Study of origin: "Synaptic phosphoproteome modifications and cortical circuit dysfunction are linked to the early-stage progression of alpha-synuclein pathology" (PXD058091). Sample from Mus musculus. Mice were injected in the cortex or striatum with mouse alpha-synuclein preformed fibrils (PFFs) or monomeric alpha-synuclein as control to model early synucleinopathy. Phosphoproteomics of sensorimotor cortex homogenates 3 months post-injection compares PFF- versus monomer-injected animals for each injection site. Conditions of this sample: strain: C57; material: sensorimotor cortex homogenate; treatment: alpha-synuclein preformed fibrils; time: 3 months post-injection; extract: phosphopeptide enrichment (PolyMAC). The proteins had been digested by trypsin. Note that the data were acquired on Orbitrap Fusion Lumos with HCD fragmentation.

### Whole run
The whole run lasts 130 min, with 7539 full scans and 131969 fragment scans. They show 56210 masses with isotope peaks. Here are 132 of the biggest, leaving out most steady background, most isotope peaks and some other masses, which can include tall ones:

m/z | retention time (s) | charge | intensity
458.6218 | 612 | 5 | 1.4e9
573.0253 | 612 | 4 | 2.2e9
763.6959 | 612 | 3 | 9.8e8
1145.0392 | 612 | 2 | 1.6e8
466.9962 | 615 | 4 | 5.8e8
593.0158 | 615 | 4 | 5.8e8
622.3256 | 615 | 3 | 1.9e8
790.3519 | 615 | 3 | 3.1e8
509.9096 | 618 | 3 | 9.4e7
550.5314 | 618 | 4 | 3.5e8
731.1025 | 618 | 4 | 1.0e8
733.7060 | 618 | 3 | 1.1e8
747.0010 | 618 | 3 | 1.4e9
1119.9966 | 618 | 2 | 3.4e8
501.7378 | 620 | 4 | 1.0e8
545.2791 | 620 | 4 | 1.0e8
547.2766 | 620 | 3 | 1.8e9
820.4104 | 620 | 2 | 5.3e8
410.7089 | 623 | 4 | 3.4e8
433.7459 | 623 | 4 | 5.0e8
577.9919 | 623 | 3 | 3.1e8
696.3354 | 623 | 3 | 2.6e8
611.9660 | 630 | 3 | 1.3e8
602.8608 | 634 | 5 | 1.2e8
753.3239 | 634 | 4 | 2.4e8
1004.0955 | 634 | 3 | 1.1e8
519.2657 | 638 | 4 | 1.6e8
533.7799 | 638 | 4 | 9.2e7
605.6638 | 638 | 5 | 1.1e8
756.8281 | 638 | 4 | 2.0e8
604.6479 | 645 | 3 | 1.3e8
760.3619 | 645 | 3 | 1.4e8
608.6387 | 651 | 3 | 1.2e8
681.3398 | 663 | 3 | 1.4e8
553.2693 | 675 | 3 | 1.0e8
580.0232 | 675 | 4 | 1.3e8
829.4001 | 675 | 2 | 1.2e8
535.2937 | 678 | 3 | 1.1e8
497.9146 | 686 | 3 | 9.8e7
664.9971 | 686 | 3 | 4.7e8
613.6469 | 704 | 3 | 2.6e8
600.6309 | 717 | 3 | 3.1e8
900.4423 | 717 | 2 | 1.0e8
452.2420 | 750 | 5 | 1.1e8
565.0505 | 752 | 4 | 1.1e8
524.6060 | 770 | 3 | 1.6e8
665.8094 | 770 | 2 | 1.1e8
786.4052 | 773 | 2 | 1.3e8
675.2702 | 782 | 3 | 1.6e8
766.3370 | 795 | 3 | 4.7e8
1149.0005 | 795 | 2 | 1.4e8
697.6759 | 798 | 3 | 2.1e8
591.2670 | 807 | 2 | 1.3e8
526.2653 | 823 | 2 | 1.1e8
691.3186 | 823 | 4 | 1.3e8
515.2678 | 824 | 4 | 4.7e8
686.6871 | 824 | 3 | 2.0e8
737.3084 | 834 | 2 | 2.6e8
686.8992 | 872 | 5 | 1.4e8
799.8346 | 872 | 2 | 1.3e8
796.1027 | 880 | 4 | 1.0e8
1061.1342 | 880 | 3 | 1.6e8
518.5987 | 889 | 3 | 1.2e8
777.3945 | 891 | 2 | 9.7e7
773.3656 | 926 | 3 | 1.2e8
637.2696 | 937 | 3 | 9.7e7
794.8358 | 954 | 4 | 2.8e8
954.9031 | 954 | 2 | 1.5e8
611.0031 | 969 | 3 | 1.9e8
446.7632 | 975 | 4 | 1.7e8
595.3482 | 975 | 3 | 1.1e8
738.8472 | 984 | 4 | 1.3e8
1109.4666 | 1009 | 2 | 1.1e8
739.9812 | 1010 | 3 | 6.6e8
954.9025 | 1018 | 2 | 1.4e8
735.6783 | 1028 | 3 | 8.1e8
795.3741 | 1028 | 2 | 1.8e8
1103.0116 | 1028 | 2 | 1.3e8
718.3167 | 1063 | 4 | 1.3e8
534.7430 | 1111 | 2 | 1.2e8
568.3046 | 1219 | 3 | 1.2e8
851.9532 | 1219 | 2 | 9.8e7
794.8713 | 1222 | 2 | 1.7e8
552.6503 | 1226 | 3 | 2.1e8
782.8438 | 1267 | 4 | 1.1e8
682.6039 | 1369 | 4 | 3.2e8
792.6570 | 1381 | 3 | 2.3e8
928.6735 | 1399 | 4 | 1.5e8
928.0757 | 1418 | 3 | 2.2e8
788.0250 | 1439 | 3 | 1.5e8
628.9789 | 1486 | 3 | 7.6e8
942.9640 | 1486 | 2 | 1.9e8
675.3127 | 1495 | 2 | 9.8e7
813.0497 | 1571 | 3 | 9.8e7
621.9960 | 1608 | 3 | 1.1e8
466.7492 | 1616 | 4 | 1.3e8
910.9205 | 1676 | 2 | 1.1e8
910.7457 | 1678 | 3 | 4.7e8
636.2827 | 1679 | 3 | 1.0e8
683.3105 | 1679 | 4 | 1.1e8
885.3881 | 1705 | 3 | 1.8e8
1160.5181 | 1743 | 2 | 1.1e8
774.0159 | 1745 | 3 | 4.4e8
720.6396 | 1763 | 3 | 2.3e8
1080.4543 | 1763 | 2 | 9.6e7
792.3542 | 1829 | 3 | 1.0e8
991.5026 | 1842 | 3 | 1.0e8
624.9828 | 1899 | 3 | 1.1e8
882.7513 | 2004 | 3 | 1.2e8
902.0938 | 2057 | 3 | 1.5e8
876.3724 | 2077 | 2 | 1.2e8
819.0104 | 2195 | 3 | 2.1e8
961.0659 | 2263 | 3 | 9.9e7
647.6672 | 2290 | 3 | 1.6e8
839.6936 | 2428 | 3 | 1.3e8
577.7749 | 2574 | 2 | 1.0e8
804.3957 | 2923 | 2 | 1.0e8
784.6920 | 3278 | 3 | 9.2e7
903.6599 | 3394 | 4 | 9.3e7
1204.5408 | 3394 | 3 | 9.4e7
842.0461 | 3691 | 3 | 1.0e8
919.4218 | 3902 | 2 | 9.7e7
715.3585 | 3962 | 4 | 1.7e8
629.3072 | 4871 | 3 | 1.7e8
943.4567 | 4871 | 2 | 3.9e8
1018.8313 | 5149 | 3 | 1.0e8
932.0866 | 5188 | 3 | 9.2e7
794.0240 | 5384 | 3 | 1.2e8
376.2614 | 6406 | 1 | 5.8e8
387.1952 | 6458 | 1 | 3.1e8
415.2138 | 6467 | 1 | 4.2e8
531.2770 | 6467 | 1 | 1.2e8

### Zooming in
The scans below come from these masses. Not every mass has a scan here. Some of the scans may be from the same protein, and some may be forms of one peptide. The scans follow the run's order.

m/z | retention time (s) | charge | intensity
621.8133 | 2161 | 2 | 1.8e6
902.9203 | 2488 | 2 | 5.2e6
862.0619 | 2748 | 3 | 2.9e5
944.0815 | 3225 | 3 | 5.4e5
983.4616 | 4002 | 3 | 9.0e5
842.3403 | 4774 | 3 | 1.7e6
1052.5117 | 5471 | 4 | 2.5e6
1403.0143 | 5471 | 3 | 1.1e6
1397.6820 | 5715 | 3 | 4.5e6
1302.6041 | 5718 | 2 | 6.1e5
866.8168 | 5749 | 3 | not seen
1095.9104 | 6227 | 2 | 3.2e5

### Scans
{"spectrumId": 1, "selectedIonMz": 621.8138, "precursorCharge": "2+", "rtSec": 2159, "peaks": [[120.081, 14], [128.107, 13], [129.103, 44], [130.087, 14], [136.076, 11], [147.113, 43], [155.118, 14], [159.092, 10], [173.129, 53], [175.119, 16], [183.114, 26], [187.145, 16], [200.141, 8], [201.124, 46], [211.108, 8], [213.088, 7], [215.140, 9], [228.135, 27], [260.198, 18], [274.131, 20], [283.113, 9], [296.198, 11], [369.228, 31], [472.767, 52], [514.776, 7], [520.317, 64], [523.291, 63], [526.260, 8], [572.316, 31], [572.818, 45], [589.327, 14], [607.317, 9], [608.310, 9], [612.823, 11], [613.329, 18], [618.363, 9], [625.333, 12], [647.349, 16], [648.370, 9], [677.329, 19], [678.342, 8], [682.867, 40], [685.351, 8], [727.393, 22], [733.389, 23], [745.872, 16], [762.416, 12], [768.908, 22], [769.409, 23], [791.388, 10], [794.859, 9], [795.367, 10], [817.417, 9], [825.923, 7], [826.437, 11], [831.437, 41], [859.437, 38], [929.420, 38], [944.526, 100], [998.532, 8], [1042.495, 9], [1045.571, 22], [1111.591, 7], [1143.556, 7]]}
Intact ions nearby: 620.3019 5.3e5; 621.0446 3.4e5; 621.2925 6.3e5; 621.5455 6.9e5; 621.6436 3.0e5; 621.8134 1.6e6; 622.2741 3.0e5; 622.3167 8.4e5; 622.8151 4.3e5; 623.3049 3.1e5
Putative IDs: {"VTLS(ph)NQPYIK": "firm"}
Fragment ions: 147.113 y1 | 260.198 y2 | 520.317 y4 | 648.370 y5 | 762.416 y6 | 929.420 y7 | 1042.495 y8 | 1143.556 y9 | 201.124 b2 | 129.103 y1-H2O | 130.087 y1-NH3 | 831.437 y7-H3PO4 | 944.526 y8-H3PO4 | 472.767 y8-H3PO4^2+ | 1045.571 y9-H3PO4 | 523.291 y9-H3PO4^2+ | 183.114 b2-H2O | 296.198 b3-H2O | 625.333 b6-H3PO4 | 998.532 b9-H3PO4 | 173.129 a2 | 572.818 parent-H3PO4^2+ | 187.145 TL-CO internal | 215.140 TL internal | 136.076 immonium Y

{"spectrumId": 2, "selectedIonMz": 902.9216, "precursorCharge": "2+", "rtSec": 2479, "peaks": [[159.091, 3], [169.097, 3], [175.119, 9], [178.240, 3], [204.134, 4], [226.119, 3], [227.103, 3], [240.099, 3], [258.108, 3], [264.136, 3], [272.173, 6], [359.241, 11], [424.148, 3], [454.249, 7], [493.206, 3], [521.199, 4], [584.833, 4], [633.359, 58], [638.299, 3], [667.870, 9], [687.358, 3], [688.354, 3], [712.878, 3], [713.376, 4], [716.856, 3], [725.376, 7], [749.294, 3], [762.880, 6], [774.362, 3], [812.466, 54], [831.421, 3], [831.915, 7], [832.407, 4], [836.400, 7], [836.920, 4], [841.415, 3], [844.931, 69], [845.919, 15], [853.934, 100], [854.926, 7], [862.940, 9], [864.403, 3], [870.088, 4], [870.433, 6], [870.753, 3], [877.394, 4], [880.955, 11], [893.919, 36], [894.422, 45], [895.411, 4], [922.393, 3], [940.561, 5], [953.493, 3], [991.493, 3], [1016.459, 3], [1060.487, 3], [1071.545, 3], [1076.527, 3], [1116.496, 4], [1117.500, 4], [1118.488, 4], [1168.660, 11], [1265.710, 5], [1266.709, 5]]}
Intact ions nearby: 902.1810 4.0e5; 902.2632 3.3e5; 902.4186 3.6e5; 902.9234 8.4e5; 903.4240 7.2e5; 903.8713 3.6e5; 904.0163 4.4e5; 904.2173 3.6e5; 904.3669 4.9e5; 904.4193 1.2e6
Putative IDs: {"EQDS(ph)PPMKPGALDAIR": "firm"}
Fragment ions: 175.119 y1 | 359.241 y3 | 812.466 y8 | 940.561 y9 | 1168.660 y11 | 584.833 y11^2+ | 1265.710 y12 | 633.359 y12^2+ | 716.856 y13^2+ | 774.362 y14^2+ | 258.108 b2 | 667.870 y13-H3PO4^2+ | 725.376 y14-H3PO4^2+ | 240.099 b2-H2O | 895.411 b8-H3PO4 | 853.934 parent-H3PO4^2+ | 893.919 parent-H2O^2+ | 894.422 parent-NH3^2+ | 226.119 PGA internal | 454.249 PPMK internal | 1266.709 y12 13C

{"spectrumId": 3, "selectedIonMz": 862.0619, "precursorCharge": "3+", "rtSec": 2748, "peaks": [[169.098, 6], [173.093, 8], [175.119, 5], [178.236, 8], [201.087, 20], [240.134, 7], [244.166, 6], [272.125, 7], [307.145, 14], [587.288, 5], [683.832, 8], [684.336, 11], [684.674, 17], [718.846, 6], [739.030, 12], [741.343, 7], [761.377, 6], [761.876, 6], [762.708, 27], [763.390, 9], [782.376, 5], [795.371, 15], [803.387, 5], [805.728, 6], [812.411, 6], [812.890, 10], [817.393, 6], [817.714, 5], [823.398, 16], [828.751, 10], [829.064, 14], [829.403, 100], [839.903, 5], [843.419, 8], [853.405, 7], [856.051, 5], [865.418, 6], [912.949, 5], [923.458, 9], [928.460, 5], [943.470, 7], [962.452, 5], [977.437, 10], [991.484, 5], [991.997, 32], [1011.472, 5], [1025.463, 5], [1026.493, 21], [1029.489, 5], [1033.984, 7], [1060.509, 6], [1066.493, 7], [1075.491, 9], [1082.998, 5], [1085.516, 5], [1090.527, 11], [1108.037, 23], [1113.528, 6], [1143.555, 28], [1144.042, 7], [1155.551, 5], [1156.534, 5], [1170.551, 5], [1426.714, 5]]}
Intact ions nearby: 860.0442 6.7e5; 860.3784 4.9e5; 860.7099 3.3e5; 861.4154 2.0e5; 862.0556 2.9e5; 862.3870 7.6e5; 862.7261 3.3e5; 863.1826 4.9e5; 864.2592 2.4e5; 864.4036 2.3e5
Putative IDs: {"AEAYS(ph)PAENREILHC(cam)TEIIC(cam)K": "firm"}
Fragment ions: 307.145 y2 | 763.390 y6 | 1060.509 y8 | 587.288 y9^2+ | 843.419 y13^2+ | 943.470 y15^2+ | 991.997 y16^2+ | 1075.491 y17^2+ | 795.371 y19^3+ | 201.087 b2 | 272.125 b3 | 1155.551 y9-H2O | 1156.534 y9-NH3 | 1026.493 y17-H3PO4^2+ | 1066.493 y17-H2O^2+ | 1108.037 y18-H3PO4^2+ | 1143.555 y19-H3PO4^2+ | 1426.714 b13-H3PO4 | 782.376 b14-H3PO4^2+ | 977.437 b17-H3PO4^2+ | 1033.984 b18-H3PO4^2+ | 1090.527 b19-H3PO4^2+ | 1170.551 b20-H3PO4^2+ | 173.093 a2 | 829.403 parent-H3PO4^3+ | 856.051 parent-H2O^3+ | 169.098 PA internal

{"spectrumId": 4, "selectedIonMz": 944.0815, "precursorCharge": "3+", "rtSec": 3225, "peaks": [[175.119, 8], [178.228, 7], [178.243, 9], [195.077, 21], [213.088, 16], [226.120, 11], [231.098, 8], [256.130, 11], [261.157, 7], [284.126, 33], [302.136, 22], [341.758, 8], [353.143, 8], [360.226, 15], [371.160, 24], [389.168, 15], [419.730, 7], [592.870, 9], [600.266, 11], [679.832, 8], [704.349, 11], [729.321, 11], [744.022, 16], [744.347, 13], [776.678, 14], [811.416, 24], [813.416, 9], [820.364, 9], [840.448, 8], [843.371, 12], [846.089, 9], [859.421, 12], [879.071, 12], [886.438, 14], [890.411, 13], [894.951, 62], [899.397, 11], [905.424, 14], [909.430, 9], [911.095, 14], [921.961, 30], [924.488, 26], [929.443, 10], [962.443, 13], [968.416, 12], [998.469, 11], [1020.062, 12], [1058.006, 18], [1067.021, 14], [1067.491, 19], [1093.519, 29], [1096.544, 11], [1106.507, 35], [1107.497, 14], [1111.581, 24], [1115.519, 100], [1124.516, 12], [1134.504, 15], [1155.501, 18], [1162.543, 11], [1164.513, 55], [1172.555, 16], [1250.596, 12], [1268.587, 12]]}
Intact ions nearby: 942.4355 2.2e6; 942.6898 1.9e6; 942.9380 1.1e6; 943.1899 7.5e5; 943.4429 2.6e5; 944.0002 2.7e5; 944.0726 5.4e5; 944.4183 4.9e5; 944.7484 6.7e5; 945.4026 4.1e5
Putative IDs: {"(ac)-TSASNPPAFRLETS(ph)DGDEEGSAEVNK": "tentative", "(ac)-TSASNPPAFRLET(ph)SDGDEEGSAEVNK": "speculative"}
Positional isomers that this scan does not fully resolve.
Fragment ions, assuming the first: 261.157 y2 | 360.226 y3 | 962.443 y9 | 1134.504 y11 | 1164.513 y21^2+ | 231.098 b2 | 302.136 b3 | 389.168 b4 | 600.266 b6 | 1115.519 y21-H3PO4^2+ | 1155.501 y21-H2O^2+ | 1172.555 y22-H3PO4^2+ | 213.088 b2-H2O | 284.126 b3-H2O | 371.160 b4-H2O

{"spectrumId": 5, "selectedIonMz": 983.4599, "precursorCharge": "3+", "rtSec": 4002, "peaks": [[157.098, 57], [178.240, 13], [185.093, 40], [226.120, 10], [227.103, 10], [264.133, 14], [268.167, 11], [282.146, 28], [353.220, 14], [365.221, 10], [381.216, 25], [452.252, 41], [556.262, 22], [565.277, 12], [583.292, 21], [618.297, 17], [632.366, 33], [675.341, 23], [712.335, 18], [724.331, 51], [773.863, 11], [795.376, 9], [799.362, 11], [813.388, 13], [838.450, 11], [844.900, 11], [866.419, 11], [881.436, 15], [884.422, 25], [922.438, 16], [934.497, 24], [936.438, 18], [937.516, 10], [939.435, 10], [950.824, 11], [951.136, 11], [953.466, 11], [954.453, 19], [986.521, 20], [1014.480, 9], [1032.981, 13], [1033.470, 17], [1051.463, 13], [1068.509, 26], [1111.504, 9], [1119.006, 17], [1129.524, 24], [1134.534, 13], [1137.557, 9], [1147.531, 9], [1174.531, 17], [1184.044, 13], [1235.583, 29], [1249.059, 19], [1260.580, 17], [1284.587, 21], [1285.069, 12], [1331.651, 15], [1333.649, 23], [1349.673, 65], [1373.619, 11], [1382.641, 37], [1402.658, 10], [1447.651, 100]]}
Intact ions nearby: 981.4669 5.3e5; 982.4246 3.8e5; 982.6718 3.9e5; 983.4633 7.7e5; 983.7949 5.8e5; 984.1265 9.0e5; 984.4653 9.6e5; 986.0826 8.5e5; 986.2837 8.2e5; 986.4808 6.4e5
Putative IDs: {"SPPVAMETASTGMAAVPDALDHS(ph)PSSTLK": "good"}
Fragment ions: 632.366 y6 | 799.362 y7 | 936.438 y8 | 1051.463 y9 | 1235.583 y11 | 618.297 y11^2+ | 1447.651 y13 | 724.331 y13^2+ | 773.863 y14^2+ | 844.900 y16^2+ | 1032.981 y20^2+ | 1068.509 y21^2+ | 1119.006 y22^2+ | 1249.059 y24^2+ | 1284.587 y25^2+ | 1382.641 y27^2+ | 185.093 b2 | 282.146 b3 | 381.216 b4 | 452.252 b5 | 583.292 b6 | 712.335 b7 | 813.388 b8 | 884.422 b9 | 1129.524 b12 | 1260.580 b13 | 1402.658 b15 | 838.450 y8-H3PO4 | 953.466 y9-H3PO4 | 1349.673 y13-H3PO4 | 675.341 y13-H3PO4^2+ | 1134.534 y23-H3PO4^2+ | 1174.531 y23-H2O^2+ | 1333.649 y27-H3PO4^2+ | 1373.619 y27-H2O^2+ | 264.133 b3-H2O | 565.277 b6-H2O | 795.376 b8-H2O | 866.419 b9-H2O | 1111.504 b12-H2O | 157.098 a2 | 353.220 a4 | 268.167 PVA internal | 365.221 PPVA internal

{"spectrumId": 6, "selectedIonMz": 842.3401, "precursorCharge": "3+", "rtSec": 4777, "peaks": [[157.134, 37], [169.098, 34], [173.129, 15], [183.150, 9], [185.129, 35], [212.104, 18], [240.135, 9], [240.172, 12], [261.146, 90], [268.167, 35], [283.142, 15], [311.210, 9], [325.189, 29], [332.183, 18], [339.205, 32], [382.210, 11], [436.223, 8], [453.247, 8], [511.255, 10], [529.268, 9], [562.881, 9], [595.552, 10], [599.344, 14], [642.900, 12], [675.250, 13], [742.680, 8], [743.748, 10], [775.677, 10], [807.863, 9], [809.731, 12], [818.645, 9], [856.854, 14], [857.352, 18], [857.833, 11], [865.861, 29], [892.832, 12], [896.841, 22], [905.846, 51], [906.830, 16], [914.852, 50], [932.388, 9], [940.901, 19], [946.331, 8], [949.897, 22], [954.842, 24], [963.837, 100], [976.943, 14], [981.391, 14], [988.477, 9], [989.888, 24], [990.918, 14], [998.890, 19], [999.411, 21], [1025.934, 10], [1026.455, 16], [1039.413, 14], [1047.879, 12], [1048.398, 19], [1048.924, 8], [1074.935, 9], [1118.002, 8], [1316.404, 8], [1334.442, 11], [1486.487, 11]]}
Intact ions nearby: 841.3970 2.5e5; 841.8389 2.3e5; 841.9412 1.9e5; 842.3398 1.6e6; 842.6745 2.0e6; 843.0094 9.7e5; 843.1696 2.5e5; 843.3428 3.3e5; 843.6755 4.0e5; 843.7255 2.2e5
Putative IDs: {"EKEAAGGNDS(ph)S(ph)GATS(ph)PINPAVALE": "fair", "EKEAAGGNDS(ph)S(ph)GAT(ph)SPINPAVALE": "speculative", "EKEAAGGNDS(ph)SGAT(ph)S(ph)PINPAVALE": "speculative"}
Positional isomers that this scan does not fully resolve.
Fragment ions, assuming the first: 261.146 y2 | 332.183 y3 | 599.344 y6 | 529.268 b5 | 1334.442 b13 | 963.837 b18^2+ | 1047.879 b20^2+ | 240.135 b2-H2O | 511.255 b5-H2O | 857.833 b17-H3PO4^2+ | 914.852 b18-H3PO4^2+ | 954.842 b18-H2O^2+ | 998.890 b20-H3PO4^2+ | 268.167 PAV internal | 283.142 NPA internal | 325.189 PIN internal | 339.205 PAVA internal | 382.210 NPAV internal

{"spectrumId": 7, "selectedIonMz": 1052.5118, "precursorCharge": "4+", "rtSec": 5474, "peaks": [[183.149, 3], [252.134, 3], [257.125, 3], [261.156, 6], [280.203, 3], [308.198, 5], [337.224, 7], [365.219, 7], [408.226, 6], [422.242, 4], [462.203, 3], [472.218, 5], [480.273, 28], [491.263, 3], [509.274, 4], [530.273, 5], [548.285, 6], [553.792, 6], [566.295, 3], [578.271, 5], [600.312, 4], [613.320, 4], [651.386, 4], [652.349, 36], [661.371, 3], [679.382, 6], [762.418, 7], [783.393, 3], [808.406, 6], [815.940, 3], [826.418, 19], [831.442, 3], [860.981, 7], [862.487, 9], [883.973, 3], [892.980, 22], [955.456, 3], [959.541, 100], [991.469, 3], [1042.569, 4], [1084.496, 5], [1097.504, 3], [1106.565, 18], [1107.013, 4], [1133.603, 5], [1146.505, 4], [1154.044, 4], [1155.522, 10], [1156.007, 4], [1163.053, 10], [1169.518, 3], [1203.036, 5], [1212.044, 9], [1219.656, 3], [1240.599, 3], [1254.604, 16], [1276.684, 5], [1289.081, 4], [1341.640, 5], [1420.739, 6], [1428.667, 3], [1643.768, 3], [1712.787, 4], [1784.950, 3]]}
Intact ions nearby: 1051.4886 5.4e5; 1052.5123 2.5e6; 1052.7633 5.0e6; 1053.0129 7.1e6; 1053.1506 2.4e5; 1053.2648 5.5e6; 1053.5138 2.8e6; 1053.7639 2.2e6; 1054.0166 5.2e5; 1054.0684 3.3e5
Putative IDs: {"SQQQKPEEEAVSSSQS(ph)PTATEIPGPLGSGLM(ox)PPLPFFNK": "good", "SQQQKPEEEAVSSS(ph)QSPTATEIPGPLGSGLM(ox)PPLPFFNK": "speculative"}
Positional isomers that this scan does not fully resolve.
Fragment ions, assuming the first: 261.156 y2 | 408.226 y3 | 652.349 y5 | 862.487 y7 | 959.541 y8 | 480.273 y8^2+ | 553.792 y9^2+ | 1219.656 y10 | 1276.684 y11 | 1420.739 y13 | 815.940 y15^2+ | 1784.950 y17 | 892.980 y17^2+ | 472.218 b4 | 600.312 b5 | 826.418 b7 | 955.456 b8 | 1084.496 b9 | 578.271 b10^2+ | 1254.604 b11 | 1341.640 b12 | 1428.667 b13 | 1643.768 b15 | 1212.044 b22^2+ | 1289.081 b24^2+ | 860.981 y17-CH4SO^2+ | 883.973 y17-H2O^2+ | 808.406 b7-H2O | 1712.787 b16-H3PO4 | 991.469 b19-H3PO4^2+ | 1163.053 b22-H3PO4^2+ | 1203.036 b22-H2O^2+ | 252.134 PGP internal | 257.125 QQ internal | 308.198 PPL internal | 365.219 IPGP internal | 422.242 PGPLG internal | 509.274 PGPLGS internal | 613.320 PTATEI internal

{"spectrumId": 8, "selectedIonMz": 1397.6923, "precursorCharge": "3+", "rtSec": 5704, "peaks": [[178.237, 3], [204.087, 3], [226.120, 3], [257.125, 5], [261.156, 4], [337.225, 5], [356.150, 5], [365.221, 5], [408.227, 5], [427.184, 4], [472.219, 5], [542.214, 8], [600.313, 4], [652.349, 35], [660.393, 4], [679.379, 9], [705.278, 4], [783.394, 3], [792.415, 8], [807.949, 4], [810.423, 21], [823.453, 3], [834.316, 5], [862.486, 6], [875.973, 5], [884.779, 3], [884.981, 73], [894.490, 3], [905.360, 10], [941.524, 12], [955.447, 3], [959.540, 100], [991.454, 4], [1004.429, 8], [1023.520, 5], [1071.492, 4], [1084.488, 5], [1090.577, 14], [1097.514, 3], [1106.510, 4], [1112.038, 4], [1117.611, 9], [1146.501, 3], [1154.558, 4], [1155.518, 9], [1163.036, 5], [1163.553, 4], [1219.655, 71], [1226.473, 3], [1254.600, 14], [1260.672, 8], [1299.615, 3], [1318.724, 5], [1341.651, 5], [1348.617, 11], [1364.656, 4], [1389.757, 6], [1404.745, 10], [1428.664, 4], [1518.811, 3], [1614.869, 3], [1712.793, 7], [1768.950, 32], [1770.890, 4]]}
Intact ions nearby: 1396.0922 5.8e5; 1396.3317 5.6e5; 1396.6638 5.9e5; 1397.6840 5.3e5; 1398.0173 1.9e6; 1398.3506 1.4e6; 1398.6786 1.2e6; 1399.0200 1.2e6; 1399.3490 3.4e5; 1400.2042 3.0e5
Relative to scan 7, the neutral mass is about 15.96 Da lighter. The peaks in common include that scan's b11, b12, b13, y2, y3, y5, y7 and y8. Shifted by that mass, divided by the ion's charge: that scan's y15^2+ to 807.949, y17 to 1768.950, y17^2+ to 884.981.
Putative IDs: {"SQQQKPEEEAVSSSQS(ph)PTATEIPGPLGSGLMPPLPFFNK": "fair", "SQQQKPEEEAVSSS(ph)QSPTATEIPGPLGSGLMPPLPFFNK": "speculative"}
Positional isomers that this scan does not fully resolve.
Fragment ions, assuming the first: 261.156 y2 | 408.227 y3 | 652.349 y5 | 862.486 y7 | 959.540 y8 | 1090.577 y9 | 1260.672 y11 | 1404.745 y13 | 1614.869 y15 | 807.949 y15^2+ | 1768.950 y17 | 884.981 y17^2+ | 941.524 y18^2+ | 472.219 b4 | 600.313 b5 | 955.447 b8 | 1084.488 b9 | 1155.518 b10 | 1254.600 b11 | 1341.651 b12 | 1428.664 b13 | 875.973 y17-H2O^2+ | 1712.793 b16-H3PO4 | 991.454 b19-H3PO4^2+ | 1106.510 b21-H3PO4^2+ | 1146.501 b21-H2O^2+ | 1163.036 b22-H3PO4^2+ | 257.125 QQ internal | 356.150 PEE internal | 365.221 IPGP internal

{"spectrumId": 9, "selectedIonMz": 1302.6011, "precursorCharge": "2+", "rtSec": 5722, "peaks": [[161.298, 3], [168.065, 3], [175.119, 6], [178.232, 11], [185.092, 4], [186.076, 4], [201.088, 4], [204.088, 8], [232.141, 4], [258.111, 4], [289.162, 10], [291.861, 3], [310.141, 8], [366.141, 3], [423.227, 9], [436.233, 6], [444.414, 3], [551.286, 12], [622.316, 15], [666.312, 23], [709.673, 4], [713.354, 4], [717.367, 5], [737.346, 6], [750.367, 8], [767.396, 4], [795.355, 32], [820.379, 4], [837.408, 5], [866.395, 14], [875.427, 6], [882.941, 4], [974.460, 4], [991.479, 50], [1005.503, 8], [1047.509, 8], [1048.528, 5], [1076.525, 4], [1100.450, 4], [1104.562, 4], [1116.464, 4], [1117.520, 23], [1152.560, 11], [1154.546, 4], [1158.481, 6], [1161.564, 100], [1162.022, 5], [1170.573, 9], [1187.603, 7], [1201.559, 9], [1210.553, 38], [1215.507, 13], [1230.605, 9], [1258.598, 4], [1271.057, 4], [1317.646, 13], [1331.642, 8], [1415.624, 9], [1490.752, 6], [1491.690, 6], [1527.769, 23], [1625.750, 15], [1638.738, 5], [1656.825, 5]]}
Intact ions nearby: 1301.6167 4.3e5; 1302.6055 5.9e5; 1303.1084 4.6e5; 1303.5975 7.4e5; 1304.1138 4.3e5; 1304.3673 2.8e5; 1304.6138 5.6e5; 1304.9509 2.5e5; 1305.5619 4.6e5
Putative IDs: {"(ac)-AAPPDLQDEPLSLGS(ph)PGSQWFGGR": "firm"}
Fragment ions: 175.119 y1 | 232.141 y2 | 289.162 y3 | 436.233 y4 | 622.316 y5 | 750.367 y6 | 837.408 y7 | 991.479 y9 | 1158.481 y10 | 1215.507 y11 | 1415.624 y13 | 1625.750 y15 | 1162.022 y21^2+ | 1210.553 y22^2+ | 185.092 b2 | 820.379 y7-NH3 | 974.460 y9-NH3 | 1117.520 y11-H3PO4 | 1230.605 y12-H3PO4 | 1317.646 y13-H3PO4 | 1527.769 y15-H3PO4 | 1656.825 y16-H3PO4 | 1161.564 y22-H3PO4^2+ | 1201.559 y22-H2O^2+ | 717.367 b7-H2O | 1258.598 b12-H2O | 310.141 PPD internal | 423.227 PPDL internal | 551.286 PPDLQ internal | 666.312 PPDLQD internal

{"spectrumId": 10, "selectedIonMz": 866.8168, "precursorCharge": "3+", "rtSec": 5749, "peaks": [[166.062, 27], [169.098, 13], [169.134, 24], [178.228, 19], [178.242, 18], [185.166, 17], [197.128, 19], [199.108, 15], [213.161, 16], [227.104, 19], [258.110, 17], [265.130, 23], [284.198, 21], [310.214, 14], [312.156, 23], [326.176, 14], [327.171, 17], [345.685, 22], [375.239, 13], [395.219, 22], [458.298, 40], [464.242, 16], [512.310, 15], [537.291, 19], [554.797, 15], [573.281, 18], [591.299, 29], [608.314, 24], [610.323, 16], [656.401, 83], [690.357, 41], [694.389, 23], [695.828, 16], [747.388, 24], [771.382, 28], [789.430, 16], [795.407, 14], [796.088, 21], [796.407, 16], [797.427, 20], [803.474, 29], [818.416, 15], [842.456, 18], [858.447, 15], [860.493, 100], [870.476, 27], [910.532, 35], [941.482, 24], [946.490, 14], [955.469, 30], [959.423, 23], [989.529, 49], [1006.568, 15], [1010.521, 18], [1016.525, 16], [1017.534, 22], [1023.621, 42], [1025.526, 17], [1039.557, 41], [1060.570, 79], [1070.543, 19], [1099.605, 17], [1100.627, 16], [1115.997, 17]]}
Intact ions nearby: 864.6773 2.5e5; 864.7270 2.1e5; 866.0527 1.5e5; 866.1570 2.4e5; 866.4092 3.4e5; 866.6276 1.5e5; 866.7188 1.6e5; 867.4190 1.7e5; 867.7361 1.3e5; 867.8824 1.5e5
Putative IDs: {"LVALQGQSLILEC(cam)IAEGFPTPTIK": "good"}
Fragment ions: 458.298 y4 | 656.401 y6 | 803.474 y7 | 860.493 y8 | 989.529 y9 | 1060.570 y10 | 213.161 b2 | 284.198 b3 | 910.532 b9 | 1023.621 b10 | 185.166 a2 | 258.110 AEG internal

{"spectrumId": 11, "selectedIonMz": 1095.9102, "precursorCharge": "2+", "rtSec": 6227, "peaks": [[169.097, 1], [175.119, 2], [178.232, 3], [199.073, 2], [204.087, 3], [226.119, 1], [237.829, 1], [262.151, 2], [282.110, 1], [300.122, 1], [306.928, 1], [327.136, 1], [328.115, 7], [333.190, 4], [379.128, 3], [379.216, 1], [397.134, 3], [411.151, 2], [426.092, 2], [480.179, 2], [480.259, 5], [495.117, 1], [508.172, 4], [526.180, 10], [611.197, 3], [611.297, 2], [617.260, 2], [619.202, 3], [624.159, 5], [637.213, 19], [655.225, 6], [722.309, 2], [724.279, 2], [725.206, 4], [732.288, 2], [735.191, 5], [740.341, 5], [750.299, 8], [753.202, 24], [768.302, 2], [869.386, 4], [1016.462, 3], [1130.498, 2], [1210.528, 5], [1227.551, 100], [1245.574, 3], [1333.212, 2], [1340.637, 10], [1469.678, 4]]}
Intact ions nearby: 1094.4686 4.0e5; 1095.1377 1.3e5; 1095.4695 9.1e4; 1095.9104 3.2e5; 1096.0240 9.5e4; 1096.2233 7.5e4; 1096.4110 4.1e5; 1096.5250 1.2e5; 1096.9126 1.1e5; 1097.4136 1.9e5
Putative IDs: {"(ac)-S(ph)DTS(ph)EEIPNFEEMFASR": "fair", "(ac)-SDT(ph)S(ph)EEIPNFEEMFASR": "speculative"}
Positional isomers that this scan does not fully resolve.
Fragment ions, assuming the first: 175.119 y1 | 262.151 y2 | 333.190 y3 | 480.259 y4 | 611.297 y5 | 740.341 y6 | 869.386 y7 | 1016.462 y8 | 1130.498 y9 | 1227.551 y10 | 1340.637 y11 | 1469.678 y12 | 426.092 b3 | 1210.528 y10-NH3 | 328.115 b3-H3PO4 | 495.117 b4-H3PO4 | 624.159 b5-H3PO4 | 753.202 b6-H3PO4 | 617.260 PNFEE internal

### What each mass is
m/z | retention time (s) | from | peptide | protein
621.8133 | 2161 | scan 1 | VTLS(ph)NQPYIK | Thy1
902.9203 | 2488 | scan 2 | EQDS(ph)PPMKPGALDAIR | Rtn1
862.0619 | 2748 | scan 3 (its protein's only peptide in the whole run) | AEAYS(ph)PAENREILHC(cam)TEIIC(cam)K | Abcd2 (rests on one peptide)
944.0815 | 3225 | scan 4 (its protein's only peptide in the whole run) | (ac)-TSASNPPAFRLETS(ph)DGDEEGSAEVNK (site uncertain) | Trpv2 (rests on one peptide)
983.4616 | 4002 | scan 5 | SPPVAMETASTGMAAVPDALDHS(ph)PSSTLK | Rtn1
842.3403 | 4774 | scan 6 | EKEAAGGNDS(ph)S(ph)GATS(ph)PINPAVALE (site uncertain) | L1cam
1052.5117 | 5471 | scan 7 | SQQQKPEEEAVSSSQS(ph)PTATEIPGPLGSGLM(ox)PPLPFFNK (site uncertain) | Rtn1
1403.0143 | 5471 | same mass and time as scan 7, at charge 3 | SQQQKPEEEAVSSSQS(ph)PTATEIPGPLGSGLM(ox)PPLPFFNK (site uncertain) | Rtn1
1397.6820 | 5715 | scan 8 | SQQQKPEEEAVSSSQS(ph)PTATEIPGPLGSGLMPPLPFFNK (site uncertain) | Rtn1
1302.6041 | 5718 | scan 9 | (ac)-AAPPDLQDEPLSLGS(ph)PGSQWFGGR | Rtn1
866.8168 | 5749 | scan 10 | LVALQGQSLILEC(cam)IAEGFPTPTIK | L1cam
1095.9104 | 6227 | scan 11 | (ac)-S(ph)DTS(ph)EEIPNFEEMFASR (site uncertain) | Ramac

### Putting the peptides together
- Scans 2, 5, 7, 8 and 9: 4 peptides of Reticulon-1 (Rtn1, Q8K0T0). These scans cover residues 2-25, 70-98, 484-499 and 552-590 of its 780 residues.
- Scans 6 and 10: 2 peptides of Neural cell adhesion molecule L1 (L1cam, P11627). These scans cover residues 251-274 and 1237-1260 of its 1260 residues.